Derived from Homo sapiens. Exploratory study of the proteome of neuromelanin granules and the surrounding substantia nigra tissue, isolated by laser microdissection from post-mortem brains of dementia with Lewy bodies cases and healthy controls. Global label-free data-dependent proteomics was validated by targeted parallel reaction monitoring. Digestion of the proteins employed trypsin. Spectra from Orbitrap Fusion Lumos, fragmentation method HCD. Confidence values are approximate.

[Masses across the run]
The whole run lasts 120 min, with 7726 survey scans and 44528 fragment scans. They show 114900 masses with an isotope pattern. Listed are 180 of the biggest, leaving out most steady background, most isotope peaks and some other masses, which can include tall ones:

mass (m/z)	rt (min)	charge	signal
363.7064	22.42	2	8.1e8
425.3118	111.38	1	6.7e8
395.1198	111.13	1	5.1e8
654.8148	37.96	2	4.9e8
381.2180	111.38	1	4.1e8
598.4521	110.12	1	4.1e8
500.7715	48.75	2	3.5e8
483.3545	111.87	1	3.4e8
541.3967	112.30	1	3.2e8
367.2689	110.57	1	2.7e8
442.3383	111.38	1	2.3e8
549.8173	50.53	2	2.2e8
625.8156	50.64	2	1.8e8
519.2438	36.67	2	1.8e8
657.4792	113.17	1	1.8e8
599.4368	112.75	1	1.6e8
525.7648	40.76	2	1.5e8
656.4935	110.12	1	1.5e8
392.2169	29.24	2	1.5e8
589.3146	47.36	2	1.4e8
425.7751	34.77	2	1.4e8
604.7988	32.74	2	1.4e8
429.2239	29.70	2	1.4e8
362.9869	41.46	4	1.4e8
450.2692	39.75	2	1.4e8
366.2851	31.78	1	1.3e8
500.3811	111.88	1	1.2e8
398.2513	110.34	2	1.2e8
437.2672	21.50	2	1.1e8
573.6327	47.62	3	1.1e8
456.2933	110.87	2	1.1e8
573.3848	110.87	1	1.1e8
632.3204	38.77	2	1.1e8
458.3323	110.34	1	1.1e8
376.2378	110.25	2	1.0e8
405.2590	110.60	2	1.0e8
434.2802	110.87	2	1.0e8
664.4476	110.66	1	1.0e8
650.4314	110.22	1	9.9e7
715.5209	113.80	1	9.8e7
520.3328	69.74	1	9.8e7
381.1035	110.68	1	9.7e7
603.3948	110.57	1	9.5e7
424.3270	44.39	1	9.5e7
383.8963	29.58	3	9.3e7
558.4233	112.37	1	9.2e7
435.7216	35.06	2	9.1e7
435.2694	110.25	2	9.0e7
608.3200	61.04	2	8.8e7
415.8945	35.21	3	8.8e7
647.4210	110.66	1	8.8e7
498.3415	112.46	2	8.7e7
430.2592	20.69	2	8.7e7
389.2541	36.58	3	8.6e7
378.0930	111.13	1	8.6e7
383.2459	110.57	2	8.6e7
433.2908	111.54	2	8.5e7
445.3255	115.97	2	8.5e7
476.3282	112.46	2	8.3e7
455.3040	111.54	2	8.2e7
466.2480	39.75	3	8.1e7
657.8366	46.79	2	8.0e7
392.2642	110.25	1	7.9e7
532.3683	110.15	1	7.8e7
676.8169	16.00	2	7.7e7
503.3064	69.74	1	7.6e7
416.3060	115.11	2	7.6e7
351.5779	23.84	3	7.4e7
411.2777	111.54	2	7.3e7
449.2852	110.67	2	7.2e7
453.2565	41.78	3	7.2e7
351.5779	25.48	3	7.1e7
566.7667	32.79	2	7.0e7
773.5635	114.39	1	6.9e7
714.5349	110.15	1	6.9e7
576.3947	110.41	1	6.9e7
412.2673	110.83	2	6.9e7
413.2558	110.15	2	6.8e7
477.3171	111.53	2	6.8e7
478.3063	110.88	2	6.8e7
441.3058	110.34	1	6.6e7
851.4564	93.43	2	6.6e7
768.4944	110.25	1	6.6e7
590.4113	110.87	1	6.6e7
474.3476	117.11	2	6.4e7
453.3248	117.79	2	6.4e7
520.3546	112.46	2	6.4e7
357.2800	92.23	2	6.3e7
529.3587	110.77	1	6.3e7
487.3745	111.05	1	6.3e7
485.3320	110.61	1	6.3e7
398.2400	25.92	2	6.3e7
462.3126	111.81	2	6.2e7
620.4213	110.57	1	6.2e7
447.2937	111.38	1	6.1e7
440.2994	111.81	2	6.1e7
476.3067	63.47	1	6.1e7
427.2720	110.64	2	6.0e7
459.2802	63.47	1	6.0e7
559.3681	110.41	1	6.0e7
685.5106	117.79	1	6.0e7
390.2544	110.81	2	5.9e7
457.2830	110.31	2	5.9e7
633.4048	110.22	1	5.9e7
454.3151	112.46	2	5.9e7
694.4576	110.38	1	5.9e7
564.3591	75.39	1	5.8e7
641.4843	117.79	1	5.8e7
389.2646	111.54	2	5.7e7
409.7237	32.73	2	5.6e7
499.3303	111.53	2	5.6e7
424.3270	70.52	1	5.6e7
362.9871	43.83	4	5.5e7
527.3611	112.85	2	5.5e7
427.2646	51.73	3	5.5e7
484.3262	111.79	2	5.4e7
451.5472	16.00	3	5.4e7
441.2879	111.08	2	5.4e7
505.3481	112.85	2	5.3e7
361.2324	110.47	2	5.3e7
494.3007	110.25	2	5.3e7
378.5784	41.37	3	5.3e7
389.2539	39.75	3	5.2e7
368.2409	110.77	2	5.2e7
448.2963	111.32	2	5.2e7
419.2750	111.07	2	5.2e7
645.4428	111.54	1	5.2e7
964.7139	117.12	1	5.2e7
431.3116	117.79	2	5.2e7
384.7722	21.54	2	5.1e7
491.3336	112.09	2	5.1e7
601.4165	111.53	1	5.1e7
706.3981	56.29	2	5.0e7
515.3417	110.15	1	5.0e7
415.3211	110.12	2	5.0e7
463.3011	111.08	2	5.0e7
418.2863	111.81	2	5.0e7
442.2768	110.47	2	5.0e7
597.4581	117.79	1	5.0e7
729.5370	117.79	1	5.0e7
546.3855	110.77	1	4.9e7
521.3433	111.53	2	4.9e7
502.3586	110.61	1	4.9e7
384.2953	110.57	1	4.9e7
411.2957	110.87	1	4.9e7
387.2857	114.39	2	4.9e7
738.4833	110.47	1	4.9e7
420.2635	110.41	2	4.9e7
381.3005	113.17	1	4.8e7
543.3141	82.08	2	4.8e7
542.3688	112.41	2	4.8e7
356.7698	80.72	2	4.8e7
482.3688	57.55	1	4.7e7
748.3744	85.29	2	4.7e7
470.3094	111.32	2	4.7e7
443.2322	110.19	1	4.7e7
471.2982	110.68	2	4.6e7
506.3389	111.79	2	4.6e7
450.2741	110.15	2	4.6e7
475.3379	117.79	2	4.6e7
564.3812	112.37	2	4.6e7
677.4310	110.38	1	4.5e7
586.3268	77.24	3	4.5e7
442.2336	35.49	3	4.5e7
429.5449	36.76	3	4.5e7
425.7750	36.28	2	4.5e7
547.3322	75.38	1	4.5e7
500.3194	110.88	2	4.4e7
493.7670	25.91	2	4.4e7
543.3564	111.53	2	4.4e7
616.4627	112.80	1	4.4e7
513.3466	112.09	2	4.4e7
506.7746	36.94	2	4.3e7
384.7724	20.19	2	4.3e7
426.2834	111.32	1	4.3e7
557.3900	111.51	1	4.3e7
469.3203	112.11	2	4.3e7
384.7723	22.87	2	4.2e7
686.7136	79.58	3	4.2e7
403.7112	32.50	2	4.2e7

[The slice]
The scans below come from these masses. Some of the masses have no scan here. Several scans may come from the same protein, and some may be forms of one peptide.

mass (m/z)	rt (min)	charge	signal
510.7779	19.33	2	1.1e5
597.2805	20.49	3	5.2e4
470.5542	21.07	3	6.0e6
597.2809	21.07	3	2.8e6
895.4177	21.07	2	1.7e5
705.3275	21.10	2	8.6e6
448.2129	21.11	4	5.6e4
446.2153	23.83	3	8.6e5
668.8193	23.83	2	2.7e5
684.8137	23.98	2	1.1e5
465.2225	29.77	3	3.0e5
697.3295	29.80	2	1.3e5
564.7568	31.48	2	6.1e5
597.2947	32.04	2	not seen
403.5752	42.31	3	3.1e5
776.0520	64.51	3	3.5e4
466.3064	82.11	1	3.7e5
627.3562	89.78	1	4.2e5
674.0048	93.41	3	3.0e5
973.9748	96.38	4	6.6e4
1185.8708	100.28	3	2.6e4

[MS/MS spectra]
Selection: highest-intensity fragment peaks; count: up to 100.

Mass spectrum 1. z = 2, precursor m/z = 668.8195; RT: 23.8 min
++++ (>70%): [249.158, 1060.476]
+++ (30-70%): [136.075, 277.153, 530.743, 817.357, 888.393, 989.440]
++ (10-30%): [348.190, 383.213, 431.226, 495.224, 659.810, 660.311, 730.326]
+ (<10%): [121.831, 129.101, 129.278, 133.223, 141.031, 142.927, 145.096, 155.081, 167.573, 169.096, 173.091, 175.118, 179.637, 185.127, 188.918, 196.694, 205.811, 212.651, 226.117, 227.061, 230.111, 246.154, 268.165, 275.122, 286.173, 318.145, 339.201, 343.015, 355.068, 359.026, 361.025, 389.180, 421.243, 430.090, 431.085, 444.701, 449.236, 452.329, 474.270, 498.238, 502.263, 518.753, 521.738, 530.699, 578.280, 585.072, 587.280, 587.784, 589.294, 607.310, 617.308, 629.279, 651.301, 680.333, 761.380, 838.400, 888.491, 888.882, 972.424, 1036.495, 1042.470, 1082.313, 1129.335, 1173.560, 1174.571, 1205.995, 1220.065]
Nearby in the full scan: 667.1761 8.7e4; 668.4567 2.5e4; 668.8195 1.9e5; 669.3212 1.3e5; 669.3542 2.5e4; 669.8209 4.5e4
First choice: YLATASTMDHAR
Match probability: 99%
Protein: Myelin basic protein (MBP, P02686)
Interpreted peaks: 136.075 = imm. Y; 145.096 = int(AT-CO); 155.081 = int(AT-H2O); 173.091 = int(AT); 175.118 = y1; 185.127 = int(LA); 246.154 = y2; 249.158 = a2; 268.165 = int(LAT-H2O); 277.153 = b2; 286.173 = int(LAT); 348.190 = b3; 383.213 = y3; 421.243 = a4; 431.226 = b4-H2O; 444.701 = y8++; 449.236 = b4; 495.224 = y9++; 498.238 = y4; 502.263 = b5-H2O; 521.738 = y10-H2O++; 530.743 = y10++; 578.280 = y11-H2O++; 587.280 = y11++; 587.784 = y11++ M+1; 589.294 = b6-H2O; 607.310 = b6; 629.279 = y5; 659.810 = precursor-H2O++; 660.311 = precursor-H2O++ M+1; 730.326 = y6; 817.357 = y7; 888.393 = y8; 989.440 = y9; 1042.470 = y10-H2O; 1060.476 = y10; 1173.560 = y11; 1174.571 = y11 M+1

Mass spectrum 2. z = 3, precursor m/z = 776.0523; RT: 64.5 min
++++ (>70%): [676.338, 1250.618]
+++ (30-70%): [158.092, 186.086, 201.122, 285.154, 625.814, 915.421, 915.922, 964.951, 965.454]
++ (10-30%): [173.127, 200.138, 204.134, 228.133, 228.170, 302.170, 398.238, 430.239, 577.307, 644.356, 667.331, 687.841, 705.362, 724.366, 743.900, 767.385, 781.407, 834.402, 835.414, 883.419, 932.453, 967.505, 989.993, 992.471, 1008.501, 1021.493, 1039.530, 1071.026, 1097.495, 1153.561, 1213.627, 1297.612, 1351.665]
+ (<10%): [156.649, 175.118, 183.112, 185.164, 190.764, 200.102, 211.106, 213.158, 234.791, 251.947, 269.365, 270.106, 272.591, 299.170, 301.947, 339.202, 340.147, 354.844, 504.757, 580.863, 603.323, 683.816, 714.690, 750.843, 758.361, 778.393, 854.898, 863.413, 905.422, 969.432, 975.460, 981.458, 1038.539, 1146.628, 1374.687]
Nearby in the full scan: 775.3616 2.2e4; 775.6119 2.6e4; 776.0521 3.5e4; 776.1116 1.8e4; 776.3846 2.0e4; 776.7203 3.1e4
First choice: (cam)-GAVLVC(cam)DM(ox)SSNFLSKPVDVSK
Match probability: 35%
Protein: Phosphoserine aminotransferase (PSAT1, Q9Y617), if the peptide is right
Interpreted peaks: 158.092 = a2; 186.086 = b2; 285.154 = b3; 398.238 = b4; 430.239 = y8++; 644.356 = y6; 835.414 = y15++; 883.419 = y16-CH4SO++; 915.421 = y16++; 915.922 = y16++ M+1; 964.951 = y17++; 965.454 = y17++ M+1; 1021.493 = y18++; 1071.026 = y19++

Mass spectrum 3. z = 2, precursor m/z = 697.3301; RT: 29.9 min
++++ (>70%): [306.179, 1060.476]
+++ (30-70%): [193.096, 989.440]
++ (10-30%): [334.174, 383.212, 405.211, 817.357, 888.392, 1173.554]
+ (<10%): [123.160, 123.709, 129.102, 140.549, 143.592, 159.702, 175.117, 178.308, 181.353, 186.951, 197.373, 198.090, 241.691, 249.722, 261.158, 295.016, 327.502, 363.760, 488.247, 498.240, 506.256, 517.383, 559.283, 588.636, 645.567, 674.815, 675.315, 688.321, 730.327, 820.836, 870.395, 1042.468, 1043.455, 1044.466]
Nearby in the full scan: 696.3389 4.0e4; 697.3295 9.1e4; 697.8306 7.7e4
Against scan 1, the neutral mass is about 57.02 Da heavier. The peaks in common include that scan's y3, y4, y6, y7, y8, y9, y10 and y11. Moved by the same mass: that scan's b2 to 334.174, b3 to 405.211, b4 to 506.256.
First choice: (cam)-YLATASTMDHAR
Match probability: 85%
Protein: Myelin basic protein (MBP, P02686)
Interpreted peaks: 175.117 = y1; 193.096 = a1; 306.179 = a2; 334.174 = b2; 383.212 = y3; 405.211 = b3; 488.247 = b4-H2O; 498.240 = y4; 506.256 = b4; 559.283 = b5-H2O; 688.321 = precursor-H2O++; 730.327 = y6; 817.357 = y7; 888.392 = y8; 989.440 = y9; 1042.468 = y10-H2O; 1043.455 = y10-NH3; 1044.466 = y10-NH3 M+1; 1060.476 = y10; 1173.554 = y11

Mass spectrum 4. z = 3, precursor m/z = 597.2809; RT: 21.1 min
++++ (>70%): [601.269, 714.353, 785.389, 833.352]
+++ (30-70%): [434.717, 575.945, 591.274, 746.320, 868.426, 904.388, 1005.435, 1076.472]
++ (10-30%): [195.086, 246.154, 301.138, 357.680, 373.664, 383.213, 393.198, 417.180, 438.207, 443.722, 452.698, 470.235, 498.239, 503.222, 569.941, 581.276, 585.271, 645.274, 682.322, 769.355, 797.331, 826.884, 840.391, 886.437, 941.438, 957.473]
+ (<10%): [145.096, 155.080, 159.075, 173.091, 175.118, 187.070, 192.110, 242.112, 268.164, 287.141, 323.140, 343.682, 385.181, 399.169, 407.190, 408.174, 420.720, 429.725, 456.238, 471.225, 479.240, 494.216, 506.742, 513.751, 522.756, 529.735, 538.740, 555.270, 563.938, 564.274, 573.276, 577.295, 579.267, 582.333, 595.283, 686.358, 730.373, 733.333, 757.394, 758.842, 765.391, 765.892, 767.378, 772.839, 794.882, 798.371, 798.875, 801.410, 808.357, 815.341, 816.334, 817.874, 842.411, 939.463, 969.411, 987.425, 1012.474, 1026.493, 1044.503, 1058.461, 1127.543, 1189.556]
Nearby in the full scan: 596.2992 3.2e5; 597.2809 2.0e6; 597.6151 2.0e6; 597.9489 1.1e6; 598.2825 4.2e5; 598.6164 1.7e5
Compared with scan 3, the neutral mass is about 396.18 Da heavier. The peaks in common include that scan's y1, y3 and y4.
First choice: HGSK(fo)YLATASTM(ox)DHAR
Match probability: 80%
Could also be: HGS(fo)KYLATASTM(ox)DHAR (confidence 5%)
The doubt is over which residue is modified.
Protein: Myelin basic protein (MBP, P02686)
Interpreted peaks under the best match: 145.096 = int(AT-CO); 155.080 = int(AT-H2O); 159.075 = int(AS); 173.091 = int(AT); 175.118 = y1; 192.110 = y3++; 195.086 = b2; 246.154 = y2; 301.138 = b5++; 323.140 = y5++; 357.680 = b6++; 373.664 = y6++; 383.213 = y3; 385.181 = y7-CH4SO++; 393.198 = b7++; 407.190 = int(SK(fo)Y); 408.174 = y7-H2O++; 417.180 = y7++; 434.717 = b8-H2O++; 438.207 = b4; 443.722 = b8++; 452.698 = y8++; 470.235 = b9-H2O++; 471.225 = y9-CH4SO++; 479.240 = b9++; 494.216 = y9-H2O++; 498.239 = y4; 503.222 = y9++; 506.742 = y10-CH4SO++; 513.751 = b10-H2O++; 522.756 = b10++; 529.735 = y10-H2O++; 538.740 = y10++; 564.274 = b11-H2O++; 573.276 = b11++; 575.945 = precursor-CH4SO+++; 581.276 = y5-CH4SO; 591.274 = precursor-H2O+++; 595.283 = y11++; 601.269 = b5; 645.274 = y5; 682.322 = y6-CH4SO; 686.358 = a6; 714.353 = b6; 746.320 = y6; 757.394 = a7; 767.378 = b7-H2O; 769.355 = y7-CH4SO; 772.839 = b14++; 785.389 = b7; 794.882 = y15-CH4SO++; 798.371 = y14++; 798.875 = y14++ M+1; 808.357 = b15++; 815.341 = y7-H2O; 817.874 = y15-H2O++; 826.884 = y15++; 833.352 = y7; 840.391 = y8-CH4SO; 868.426 = b8-H2O; 886.437 = b8; 904.388 = y8; 939.463 = b9-H2O; 941.438 = y9-CH4SO; 957.473 = b9; 987.425 = y9-H2O; 1005.435 = y9; 1012.474 = y10-CH4SO; 1026.493 = b10-H2O; 1044.503 = b10; 1058.461 = y10-H2O; 1076.472 = y10; 1127.543 = b11-H2O; 1189.556 = y11

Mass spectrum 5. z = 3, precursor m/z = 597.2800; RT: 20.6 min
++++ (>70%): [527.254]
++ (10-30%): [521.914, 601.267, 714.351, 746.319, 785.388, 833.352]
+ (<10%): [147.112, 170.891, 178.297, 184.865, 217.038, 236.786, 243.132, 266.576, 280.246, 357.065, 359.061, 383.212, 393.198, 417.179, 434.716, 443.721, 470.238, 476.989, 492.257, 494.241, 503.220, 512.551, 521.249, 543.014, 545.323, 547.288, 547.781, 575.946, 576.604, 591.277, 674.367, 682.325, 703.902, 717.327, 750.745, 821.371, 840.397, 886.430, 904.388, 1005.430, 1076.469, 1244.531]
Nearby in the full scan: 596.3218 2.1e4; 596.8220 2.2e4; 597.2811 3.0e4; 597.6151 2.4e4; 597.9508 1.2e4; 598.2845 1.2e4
First choice: HGSK(fo)YLATASTM(ox)DHAR
Match probability: 20%
Could also be: (fo)-HGSKYLATASTM(ox)DHAR (confidence 15%)
The doubt is over which residue is modified.
Protein: Myelin basic protein (MBP, P02686), if the peptide is right
Interpreted peaks under the best match: 383.212 = y3; 393.198 = b7++; 417.179 = y7++; 434.716 = b8-H2O++; 443.721 = b8++; 470.238 = b9-H2O++; 503.220 = y9++; 575.946 = precursor-CH4SO+++; 591.277 = precursor-H2O+++; 601.267 = b5; 682.325 = y6-CH4SO; 714.351 = b6; 746.319 = y6; 785.388 = b7; 833.352 = y7; 886.430 = b8; 904.388 = y8; 1005.430 = y9; 1076.469 = y10

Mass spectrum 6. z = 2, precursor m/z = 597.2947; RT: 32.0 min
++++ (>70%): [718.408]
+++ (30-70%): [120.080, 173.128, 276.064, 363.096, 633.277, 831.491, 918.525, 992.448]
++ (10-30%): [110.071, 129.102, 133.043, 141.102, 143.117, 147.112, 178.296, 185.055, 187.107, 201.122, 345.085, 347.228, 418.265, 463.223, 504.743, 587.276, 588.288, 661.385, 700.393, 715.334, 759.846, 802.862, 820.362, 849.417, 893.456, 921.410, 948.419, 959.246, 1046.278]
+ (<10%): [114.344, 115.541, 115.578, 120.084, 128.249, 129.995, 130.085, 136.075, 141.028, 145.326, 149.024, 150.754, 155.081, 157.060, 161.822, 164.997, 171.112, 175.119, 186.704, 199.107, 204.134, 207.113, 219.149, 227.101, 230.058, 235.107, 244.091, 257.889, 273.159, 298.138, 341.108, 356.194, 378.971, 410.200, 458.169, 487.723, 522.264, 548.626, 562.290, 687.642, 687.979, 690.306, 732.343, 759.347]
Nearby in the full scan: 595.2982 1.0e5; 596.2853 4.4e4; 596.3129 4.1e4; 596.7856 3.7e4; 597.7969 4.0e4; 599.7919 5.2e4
First choice: C(cam)DSLGSGVATVK
Match probability: 99%
Protein: Reticulon-3 (RTN3, O95197)
Interpreted peaks: 129.102 = y1-H2O; 130.085 = y1-NH3; 133.043 = a1; 147.112 = y1; 276.064 = b2; 345.085 = b3-H2O; 347.228 = y3; 363.096 = b3; 418.265 = y4; 458.169 = b4-H2O; 588.288 = precursor-H2O++; 661.385 = y7; 700.393 = y8-H2O; 718.408 = y8; 831.491 = y9; 918.525 = y10

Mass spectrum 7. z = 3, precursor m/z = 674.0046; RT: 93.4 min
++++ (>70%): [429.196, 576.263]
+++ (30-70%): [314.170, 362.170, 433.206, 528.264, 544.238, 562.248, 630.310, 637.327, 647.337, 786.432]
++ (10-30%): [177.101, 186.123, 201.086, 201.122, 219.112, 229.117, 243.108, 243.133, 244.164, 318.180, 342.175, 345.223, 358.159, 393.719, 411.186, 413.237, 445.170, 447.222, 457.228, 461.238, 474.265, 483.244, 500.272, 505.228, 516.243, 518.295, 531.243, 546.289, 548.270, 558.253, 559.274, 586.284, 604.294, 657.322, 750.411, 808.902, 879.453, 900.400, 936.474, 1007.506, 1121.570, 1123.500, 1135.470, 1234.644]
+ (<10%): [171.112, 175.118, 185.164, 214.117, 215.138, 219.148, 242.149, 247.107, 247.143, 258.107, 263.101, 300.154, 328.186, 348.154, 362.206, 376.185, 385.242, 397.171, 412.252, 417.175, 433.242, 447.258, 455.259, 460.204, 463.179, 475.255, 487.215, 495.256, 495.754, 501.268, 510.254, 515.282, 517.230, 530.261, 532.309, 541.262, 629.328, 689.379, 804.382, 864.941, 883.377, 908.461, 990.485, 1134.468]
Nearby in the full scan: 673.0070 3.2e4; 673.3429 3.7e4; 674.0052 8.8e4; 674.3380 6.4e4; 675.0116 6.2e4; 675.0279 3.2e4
First choice: (cam)-GQVLNSDELQELYEGLR
Match probability: 40%
Protein: Pyridoxal kinase (PDXK, O00764), if the peptide is right
Interpreted peaks: 175.118 = y1; 243.108 = b2; 342.175 = b3; 345.223 = y3; 455.259 = b4; 474.265 = y4; 495.256 = y8-H2O++; 495.754 = y8-H2O++ M+1; 637.327 = y5; 750.411 = y6; 879.453 = y7; 883.377 = b8-NH3; 900.400 = b8; 990.485 = y8-NH3; 1007.506 = y8

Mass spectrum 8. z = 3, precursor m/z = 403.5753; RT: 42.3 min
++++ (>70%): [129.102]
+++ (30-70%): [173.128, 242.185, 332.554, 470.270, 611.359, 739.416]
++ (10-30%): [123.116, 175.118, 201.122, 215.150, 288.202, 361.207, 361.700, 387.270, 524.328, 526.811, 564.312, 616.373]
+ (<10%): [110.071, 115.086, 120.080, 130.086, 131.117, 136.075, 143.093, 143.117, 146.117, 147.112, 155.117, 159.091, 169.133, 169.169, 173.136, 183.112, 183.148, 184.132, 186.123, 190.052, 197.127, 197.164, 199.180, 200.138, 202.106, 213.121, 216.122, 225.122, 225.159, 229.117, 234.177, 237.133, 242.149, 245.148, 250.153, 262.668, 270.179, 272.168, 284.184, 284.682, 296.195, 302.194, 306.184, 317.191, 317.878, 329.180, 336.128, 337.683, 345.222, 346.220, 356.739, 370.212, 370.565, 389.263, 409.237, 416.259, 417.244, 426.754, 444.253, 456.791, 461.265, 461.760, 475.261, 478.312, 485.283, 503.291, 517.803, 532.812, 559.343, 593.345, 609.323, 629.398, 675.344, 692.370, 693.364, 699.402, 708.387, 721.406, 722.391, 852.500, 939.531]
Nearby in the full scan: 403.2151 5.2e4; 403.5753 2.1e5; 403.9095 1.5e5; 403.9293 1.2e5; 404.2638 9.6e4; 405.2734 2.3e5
First choice: (cam)-VLSIQSHVIR
Match probability: 85%
Protein: Pyridoxal kinase (PDXK, O00764)
Interpreted peaks: 110.071 = imm. H; 129.102 = a1; 173.128 = int(LS-CO); 175.118 = y1; 183.112 = int(LS-H2O); 201.122 = int(LS); 237.133 = int(HV); 242.149 = int(IQ); 242.185 = a2; 262.668 = y4++; 270.179 = b2; 288.202 = y2; 306.184 = y5++; 329.180 = int(SIQ); 361.207 = y6-H2O++; 361.700 = y6-NH3++; 370.212 = y6++; 387.270 = y3; 426.754 = y7++; 461.760 = y8-NH3++; 470.270 = y8++; 517.803 = b9++; 524.328 = y4; 526.811 = y9++; 593.345 = y5-H2O; 611.359 = y5; 721.406 = y6-H2O; 722.391 = y6-NH3; 739.416 = y6; 852.500 = y7; 939.531 = y8

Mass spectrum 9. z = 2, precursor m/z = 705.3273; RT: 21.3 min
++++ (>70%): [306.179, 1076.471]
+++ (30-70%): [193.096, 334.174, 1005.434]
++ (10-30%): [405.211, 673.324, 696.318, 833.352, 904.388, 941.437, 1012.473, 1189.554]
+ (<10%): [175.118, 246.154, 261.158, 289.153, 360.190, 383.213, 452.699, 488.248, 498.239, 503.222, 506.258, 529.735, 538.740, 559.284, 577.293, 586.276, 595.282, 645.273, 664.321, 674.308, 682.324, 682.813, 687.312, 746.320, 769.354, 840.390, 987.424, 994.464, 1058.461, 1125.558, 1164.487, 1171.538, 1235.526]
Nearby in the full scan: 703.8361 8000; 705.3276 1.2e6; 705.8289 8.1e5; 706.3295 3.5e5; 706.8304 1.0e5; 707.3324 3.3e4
Compared with scan 3, the neutral mass is about 15.99 Da heavier. The peaks in common include that scan's b2, b3, b4, y1, y3 and y4. Shifted by that mass: scan 3's y6 to 746.320, y7 to 833.352, y8 to 904.388, y9 to 1005.434, y10 to 1076.471.
First choice: (cam)-YLATASTM(ox)DHAR
Match probability: 80%
Protein: Myelin basic protein (MBP, P02686), if the peptide is right
Interpreted peaks: 175.118 = y1; 193.096 = a1; 246.154 = y2; 306.179 = a2; 334.174 = b2; 383.213 = y3; 405.211 = b3; 452.699 = y8++; 488.248 = b4-H2O; 498.239 = y4; 503.222 = y9++; 506.258 = b4; 529.735 = y10-H2O++; 538.740 = y10++; 559.284 = b5-H2O; 577.293 = b5; 586.276 = y11-H2O++; 595.282 = y11++; 645.273 = y5; 664.321 = b6; 673.324 = precursor-CH4SO++; 682.324 = y6-CH4SO; 696.318 = precursor-H2O++; 746.320 = y6; 769.354 = y7-CH4SO; 833.352 = y7; 840.390 = y8-CH4SO; 904.388 = y8; 941.437 = y9-CH4SO; 987.424 = y9-H2O; 1005.434 = y9; 1012.473 = y10-CH4SO; 1058.461 = y10-H2O; 1076.471 = y10; 1125.558 = y11-CH4SO; 1164.487 = b10; 1171.538 = y11-H2O; 1189.554 = y11; 1235.526 = b11

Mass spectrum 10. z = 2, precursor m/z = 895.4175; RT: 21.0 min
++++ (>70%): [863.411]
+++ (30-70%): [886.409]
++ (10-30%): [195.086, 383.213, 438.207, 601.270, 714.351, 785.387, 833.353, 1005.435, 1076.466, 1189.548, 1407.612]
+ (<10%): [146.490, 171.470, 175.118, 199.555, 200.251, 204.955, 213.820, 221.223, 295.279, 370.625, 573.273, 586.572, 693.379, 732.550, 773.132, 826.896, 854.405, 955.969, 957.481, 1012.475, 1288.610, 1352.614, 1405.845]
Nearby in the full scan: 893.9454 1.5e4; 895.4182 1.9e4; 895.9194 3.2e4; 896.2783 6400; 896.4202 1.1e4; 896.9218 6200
First choice: HGSK(fo)YLATASTM(ox)DHAR
Match probability: 85%
Protein: Myelin basic protein (MBP, P02686)
Interpreted peaks: 175.118 = y1; 195.086 = b2; 383.213 = y3; 438.207 = b4; 573.273 = b11++; 601.270 = b5; 714.351 = b6; 785.387 = b7; 833.353 = y7; 863.411 = precursor-CH4SO++; 886.409 = precursor-H2O++; 957.481 = b9; 1005.435 = y9; 1012.475 = y10-CH4SO; 1076.466 = y10; 1189.548 = y11; 1352.614 = y12; 1407.612 = b13

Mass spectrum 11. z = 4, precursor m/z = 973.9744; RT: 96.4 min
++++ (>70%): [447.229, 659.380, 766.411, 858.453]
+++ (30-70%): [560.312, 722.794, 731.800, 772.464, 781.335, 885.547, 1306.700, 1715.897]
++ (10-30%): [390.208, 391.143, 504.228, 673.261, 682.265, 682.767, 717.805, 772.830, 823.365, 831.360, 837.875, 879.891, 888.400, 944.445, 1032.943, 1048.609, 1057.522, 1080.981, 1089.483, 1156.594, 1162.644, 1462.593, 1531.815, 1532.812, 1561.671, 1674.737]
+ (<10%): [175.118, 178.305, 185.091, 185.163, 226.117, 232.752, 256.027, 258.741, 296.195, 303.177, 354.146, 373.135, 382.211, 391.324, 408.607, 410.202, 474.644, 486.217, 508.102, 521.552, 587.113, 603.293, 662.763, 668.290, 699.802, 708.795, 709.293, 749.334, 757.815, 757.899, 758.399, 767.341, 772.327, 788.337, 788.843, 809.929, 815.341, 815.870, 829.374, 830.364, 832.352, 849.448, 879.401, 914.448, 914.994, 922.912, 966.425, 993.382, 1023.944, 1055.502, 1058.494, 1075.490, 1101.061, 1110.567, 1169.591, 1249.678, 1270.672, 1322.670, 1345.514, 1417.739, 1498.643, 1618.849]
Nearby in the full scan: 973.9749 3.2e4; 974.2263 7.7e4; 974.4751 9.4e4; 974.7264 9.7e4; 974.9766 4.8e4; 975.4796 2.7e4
First choice: VMDM(ox)LHSM(diox)GPDTVVITSSDLPSPQGSNYLIVLGSQR
Match probability: 50%
Could also be: VM(ox)DMLHSM(diox)GPDTVVITSSDLPSPQGSNYLIVLGSQR (confidence 30%); VM(ox)DM(diox)LHSMGPDTVVITSSDLPSPQGSNYLIVLGSQR (confidence 10%)
The doubt is over which residue is modified.
Protein: Pyridoxal kinase (PDXK, O00764)
Interpreted peaks under the best match: 175.118 = y1; 185.091 = int(PS); 226.117 = int(PQ); 303.177 = y2; 390.208 = y3; 391.143 = int(TSSD); 410.202 = int(PSPQ); 447.229 = y4; 560.312 = y5; 659.380 = y6; 673.261 = b12-H2O++; 682.265 = b12++; 682.767 = b12++ M+1; 722.794 = b13-H2O++; 731.800 = b13++; 757.899 = y14-NH3++; 758.399 = y14-NH3++ M+1; 766.411 = y14++; 772.327 = b14-H2O++; 772.464 = y7; 772.830 = b14-H2O++ M+1; 781.335 = b14++; 809.929 = y15++; 837.875 = b15++; 849.448 = y16-H2O++; 858.453 = y16++; 879.401 = b16-H2O++; 885.547 = y8; 888.400 = b16++; 914.994 = y17++; 922.912 = b17-H2O++; 966.425 = b18-H2O++; 993.382 = b8; 1023.944 = b19-H2O++; 1032.943 = b19++; 1048.609 = y9; 1089.483 = b20++; 1101.061 = y21-H2O++; 1162.644 = y10; 1249.678 = y11; 1306.700 = y12; 1345.514 = b12-H2O; 1417.739 = y13-NH3; 1462.593 = b13; 1531.815 = y14; 1532.812 = y14 M+1; 1561.671 = b14; 1618.849 = y15; 1674.737 = b15; 1715.897 = y16

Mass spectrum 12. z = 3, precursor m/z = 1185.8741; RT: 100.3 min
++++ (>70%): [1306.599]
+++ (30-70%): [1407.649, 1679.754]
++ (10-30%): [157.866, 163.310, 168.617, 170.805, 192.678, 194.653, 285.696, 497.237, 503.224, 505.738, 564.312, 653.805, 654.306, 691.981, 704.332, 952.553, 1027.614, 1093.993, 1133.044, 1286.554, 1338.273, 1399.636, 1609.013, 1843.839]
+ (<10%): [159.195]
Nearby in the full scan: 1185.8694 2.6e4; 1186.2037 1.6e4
First choice: STETGQYLAM(ox)DTDGLLYGSQTPNEEC(cam)LFLER as its M+1 isotope
Match probability: 60%
Protein: Fibroblast growth factor 1 (FGF1, P05230), if the peptide is right
Interpreted peaks: 564.312 = y4; 653.805 = y10++; 654.306 = y10++ M+1; 704.332 = y11++; 1306.599 = y10; 1407.649 = y11; 1679.754 = y14

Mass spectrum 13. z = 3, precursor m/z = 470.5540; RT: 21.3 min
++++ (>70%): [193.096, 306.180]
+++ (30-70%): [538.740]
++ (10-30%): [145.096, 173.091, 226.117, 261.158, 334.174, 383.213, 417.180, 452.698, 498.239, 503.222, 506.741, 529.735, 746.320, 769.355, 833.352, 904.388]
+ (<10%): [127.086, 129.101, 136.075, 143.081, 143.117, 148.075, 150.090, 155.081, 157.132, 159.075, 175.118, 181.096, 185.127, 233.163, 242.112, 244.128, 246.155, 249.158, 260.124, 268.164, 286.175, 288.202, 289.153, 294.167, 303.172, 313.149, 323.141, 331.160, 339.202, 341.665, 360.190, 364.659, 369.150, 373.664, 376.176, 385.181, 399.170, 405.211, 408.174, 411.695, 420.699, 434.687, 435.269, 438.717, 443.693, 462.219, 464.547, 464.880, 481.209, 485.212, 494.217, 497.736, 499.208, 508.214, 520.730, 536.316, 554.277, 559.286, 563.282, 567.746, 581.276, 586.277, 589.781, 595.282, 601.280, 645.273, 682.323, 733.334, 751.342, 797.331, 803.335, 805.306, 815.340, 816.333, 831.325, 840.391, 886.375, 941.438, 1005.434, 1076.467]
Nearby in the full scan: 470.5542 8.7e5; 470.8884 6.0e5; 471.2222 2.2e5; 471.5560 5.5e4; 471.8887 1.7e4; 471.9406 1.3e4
Relative to scan 3, this peptide measures about 15.99 Da heavier. Recurring here: that scan's b2, b3, y1, y3 and y4. Shifted by that mass: that scan's y6 to 746.320, y7 to 833.352, y8 to 904.388, y9 to 1005.434, y10 to 1076.467.
First choice: (cam)-YLATASTM(ox)DHAR
Match probability: 85%
Protein: Myelin basic protein (MBP, P02686)
Interpreted peaks: 136.075 = imm. Y; 145.096 = int(AT-CO); 155.081 = int(AT-H2O); 157.132 = int(LA-CO); 159.075 = int(AS); 173.091 = int(AT); 175.118 = y1; 185.127 = int(LA); 193.096 = a1; 226.117 = int(ATA-H2O); 242.112 = int(TAS-H2O); 244.128 = int(ATA); 246.155 = y2; 260.124 = int(TAS); 268.164 = int(LAT-H2O); 286.175 = int(LAT); 306.180 = a2; 323.141 = y5++; 331.160 = int(ATAS); 334.174 = b2; 341.665 = y6-CH4SO++; 364.659 = y6-H2O++; 373.664 = y6++; 383.213 = y3; 385.181 = y7-CH4SO++; 405.211 = b3; 408.174 = y7-H2O++; 417.180 = y7++; 420.699 = y8-CH4SO++; 443.693 = y8-H2O++; 452.698 = y8++; 464.547 = precursor-H2O+++; 464.880 = precursor-NH3+++; 481.209 = y4-NH3; 494.217 = y9-H2O++; 498.239 = y4; 503.222 = y9++; 506.741 = y10-CH4SO++; 529.735 = y10-H2O++; 538.740 = y10++; 559.286 = b5-H2O; 563.282 = y11-CH4SO++; 581.276 = y5-CH4SO; 586.277 = y11-H2O++; 595.282 = y11++; 645.273 = y5; 682.323 = y6-CH4SO; 746.320 = y6; 769.355 = y7-CH4SO; 815.340 = y7-H2O; 816.333 = y7-NH3; 833.352 = y7; 840.391 = y8-CH4SO; 886.375 = y8-H2O; 904.388 = y8; 941.438 = y9-CH4SO; 1005.434 = y9; 1076.467 = y10

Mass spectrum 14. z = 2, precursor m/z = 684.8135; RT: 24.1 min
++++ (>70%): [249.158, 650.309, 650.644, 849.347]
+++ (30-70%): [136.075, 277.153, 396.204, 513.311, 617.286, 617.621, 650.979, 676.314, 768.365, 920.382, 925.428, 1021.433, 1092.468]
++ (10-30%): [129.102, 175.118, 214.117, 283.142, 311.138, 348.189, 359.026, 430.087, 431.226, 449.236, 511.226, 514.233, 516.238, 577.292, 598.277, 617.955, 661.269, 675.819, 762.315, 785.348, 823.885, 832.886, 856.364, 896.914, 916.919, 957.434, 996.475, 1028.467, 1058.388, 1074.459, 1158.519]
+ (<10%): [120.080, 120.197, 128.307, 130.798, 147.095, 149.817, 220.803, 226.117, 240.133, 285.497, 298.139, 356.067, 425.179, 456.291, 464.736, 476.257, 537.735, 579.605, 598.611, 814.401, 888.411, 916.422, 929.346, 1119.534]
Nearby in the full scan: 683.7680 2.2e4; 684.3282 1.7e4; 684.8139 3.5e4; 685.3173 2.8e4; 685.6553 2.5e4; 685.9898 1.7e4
Against scan 1, the neutral mass is about 31.99 Da heavier. Shared peaks include scan 1's b2, b3, b4 and y1. Shifted by that mass: scan 1's y5 to 661.269, y6 to 762.315, y7 to 849.347, y8 to 920.382, y9 to 1021.433.
First choice: YLATASTM(ox)DH(ox)AR
Match probability: 70%
Protein: Myelin basic protein (MBP, P02686), if the peptide is right
Interpreted peaks: 136.075 = imm. Y; 175.118 = y1; 249.158 = a2; 277.153 = b2; 348.189 = b3; 425.179 = y7++; 431.226 = b4-H2O; 449.236 = b4; 514.233 = y4; 537.735 = y10-H2O++; 661.269 = y5; 762.315 = y6; 785.348 = y7-CH4SO; 849.347 = y7; 920.382 = y8; 957.434 = y9-CH4SO; 1021.433 = y9; 1028.467 = y10-CH4SO; 1074.459 = y10-H2O; 1092.468 = y10

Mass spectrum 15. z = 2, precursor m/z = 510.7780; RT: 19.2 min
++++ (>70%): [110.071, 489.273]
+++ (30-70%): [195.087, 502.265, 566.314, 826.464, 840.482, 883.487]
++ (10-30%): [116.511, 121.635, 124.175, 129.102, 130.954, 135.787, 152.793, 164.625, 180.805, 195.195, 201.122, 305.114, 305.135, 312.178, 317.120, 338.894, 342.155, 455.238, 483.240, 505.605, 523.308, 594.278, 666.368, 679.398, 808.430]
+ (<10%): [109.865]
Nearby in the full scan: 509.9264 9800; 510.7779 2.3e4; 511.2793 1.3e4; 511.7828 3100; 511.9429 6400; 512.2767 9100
First choice: HGFLPR(cit)HR
Match probability: 90%
Protein: Myelin basic protein (MBP, P02686)
Interpreted peaks: 110.071 = imm. H; 195.087 = b2; 312.178 = y2; 342.155 = b3; 455.238 = b4; 502.265 = precursor-NH3++; 566.314 = y4; 679.398 = y5; 826.464 = y6; 883.487 = y7

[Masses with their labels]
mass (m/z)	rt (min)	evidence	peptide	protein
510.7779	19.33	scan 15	HGFLPR(cit)HR	MBP
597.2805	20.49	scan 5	HGSK(fo)YLATASTM(ox)DHAR (only a guess)	MBP, if the peptide is right
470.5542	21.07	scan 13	(cam)-YLATASTM(ox)DHAR	MBP
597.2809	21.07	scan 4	HGSK(fo)YLATASTM(ox)DHAR (site uncertain)	MBP
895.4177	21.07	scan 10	HGSK(fo)YLATASTM(ox)DHAR	MBP
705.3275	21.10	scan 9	(cam)-YLATASTM(ox)DHAR (uncertain)	MBP, if the peptide is right
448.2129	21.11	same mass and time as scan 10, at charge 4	HGSK(fo)YLATASTM(ox)DHAR	MBP
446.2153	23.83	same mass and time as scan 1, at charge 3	YLATASTMDHAR	MBP
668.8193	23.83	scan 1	YLATASTMDHAR	MBP
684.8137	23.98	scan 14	YLATASTM(ox)DH(ox)AR (uncertain)	MBP, if the peptide is right
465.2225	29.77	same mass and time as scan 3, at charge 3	(cam)-YLATASTMDHAR	MBP
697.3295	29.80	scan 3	(cam)-YLATASTMDHAR	MBP
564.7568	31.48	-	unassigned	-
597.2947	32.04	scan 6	C(cam)DSLGSGVATVK	RTN3
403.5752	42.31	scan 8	(cam)-VLSIQSHVIR	PDXK
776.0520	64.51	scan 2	(cam)-GAVLVC(cam)DM(ox)SSNFLSKPVDVSK (only a guess)	PSAT1, if the peptide is right
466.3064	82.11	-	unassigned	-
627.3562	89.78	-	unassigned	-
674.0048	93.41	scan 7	(cam)-GQVLNSDELQELYEGLR (only a guess)	PDXK, if the peptide is right
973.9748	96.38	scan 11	VMDM(ox)LHSM(diox)GPDTVVITSSDLPSPQGSNYLIVLGSQR (site uncertain)	PDXK
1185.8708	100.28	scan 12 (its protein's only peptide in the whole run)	STETGQYLAM(ox)DTDGLLYGSQTPNEEC(cam)LFLER as its M+1 isotope (uncertain)	FGF1, if the peptide is right (rests on one peptide)

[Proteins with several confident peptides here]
- Scans 1, 3, 4, 10, 13 and 15: 3 peptides of Myelin basic protein (MBP, P02686). These scans cover residues 144-167 of its 304 residues. Scans 5, 9 and 14 may belong here too.
- Scans 8 and 11: 2 peptides of Pyridoxal kinase (PDXK, O00764). These scans cover residues 7-16 and 171-206 of its 312 residues. Scan 7 may belong here too.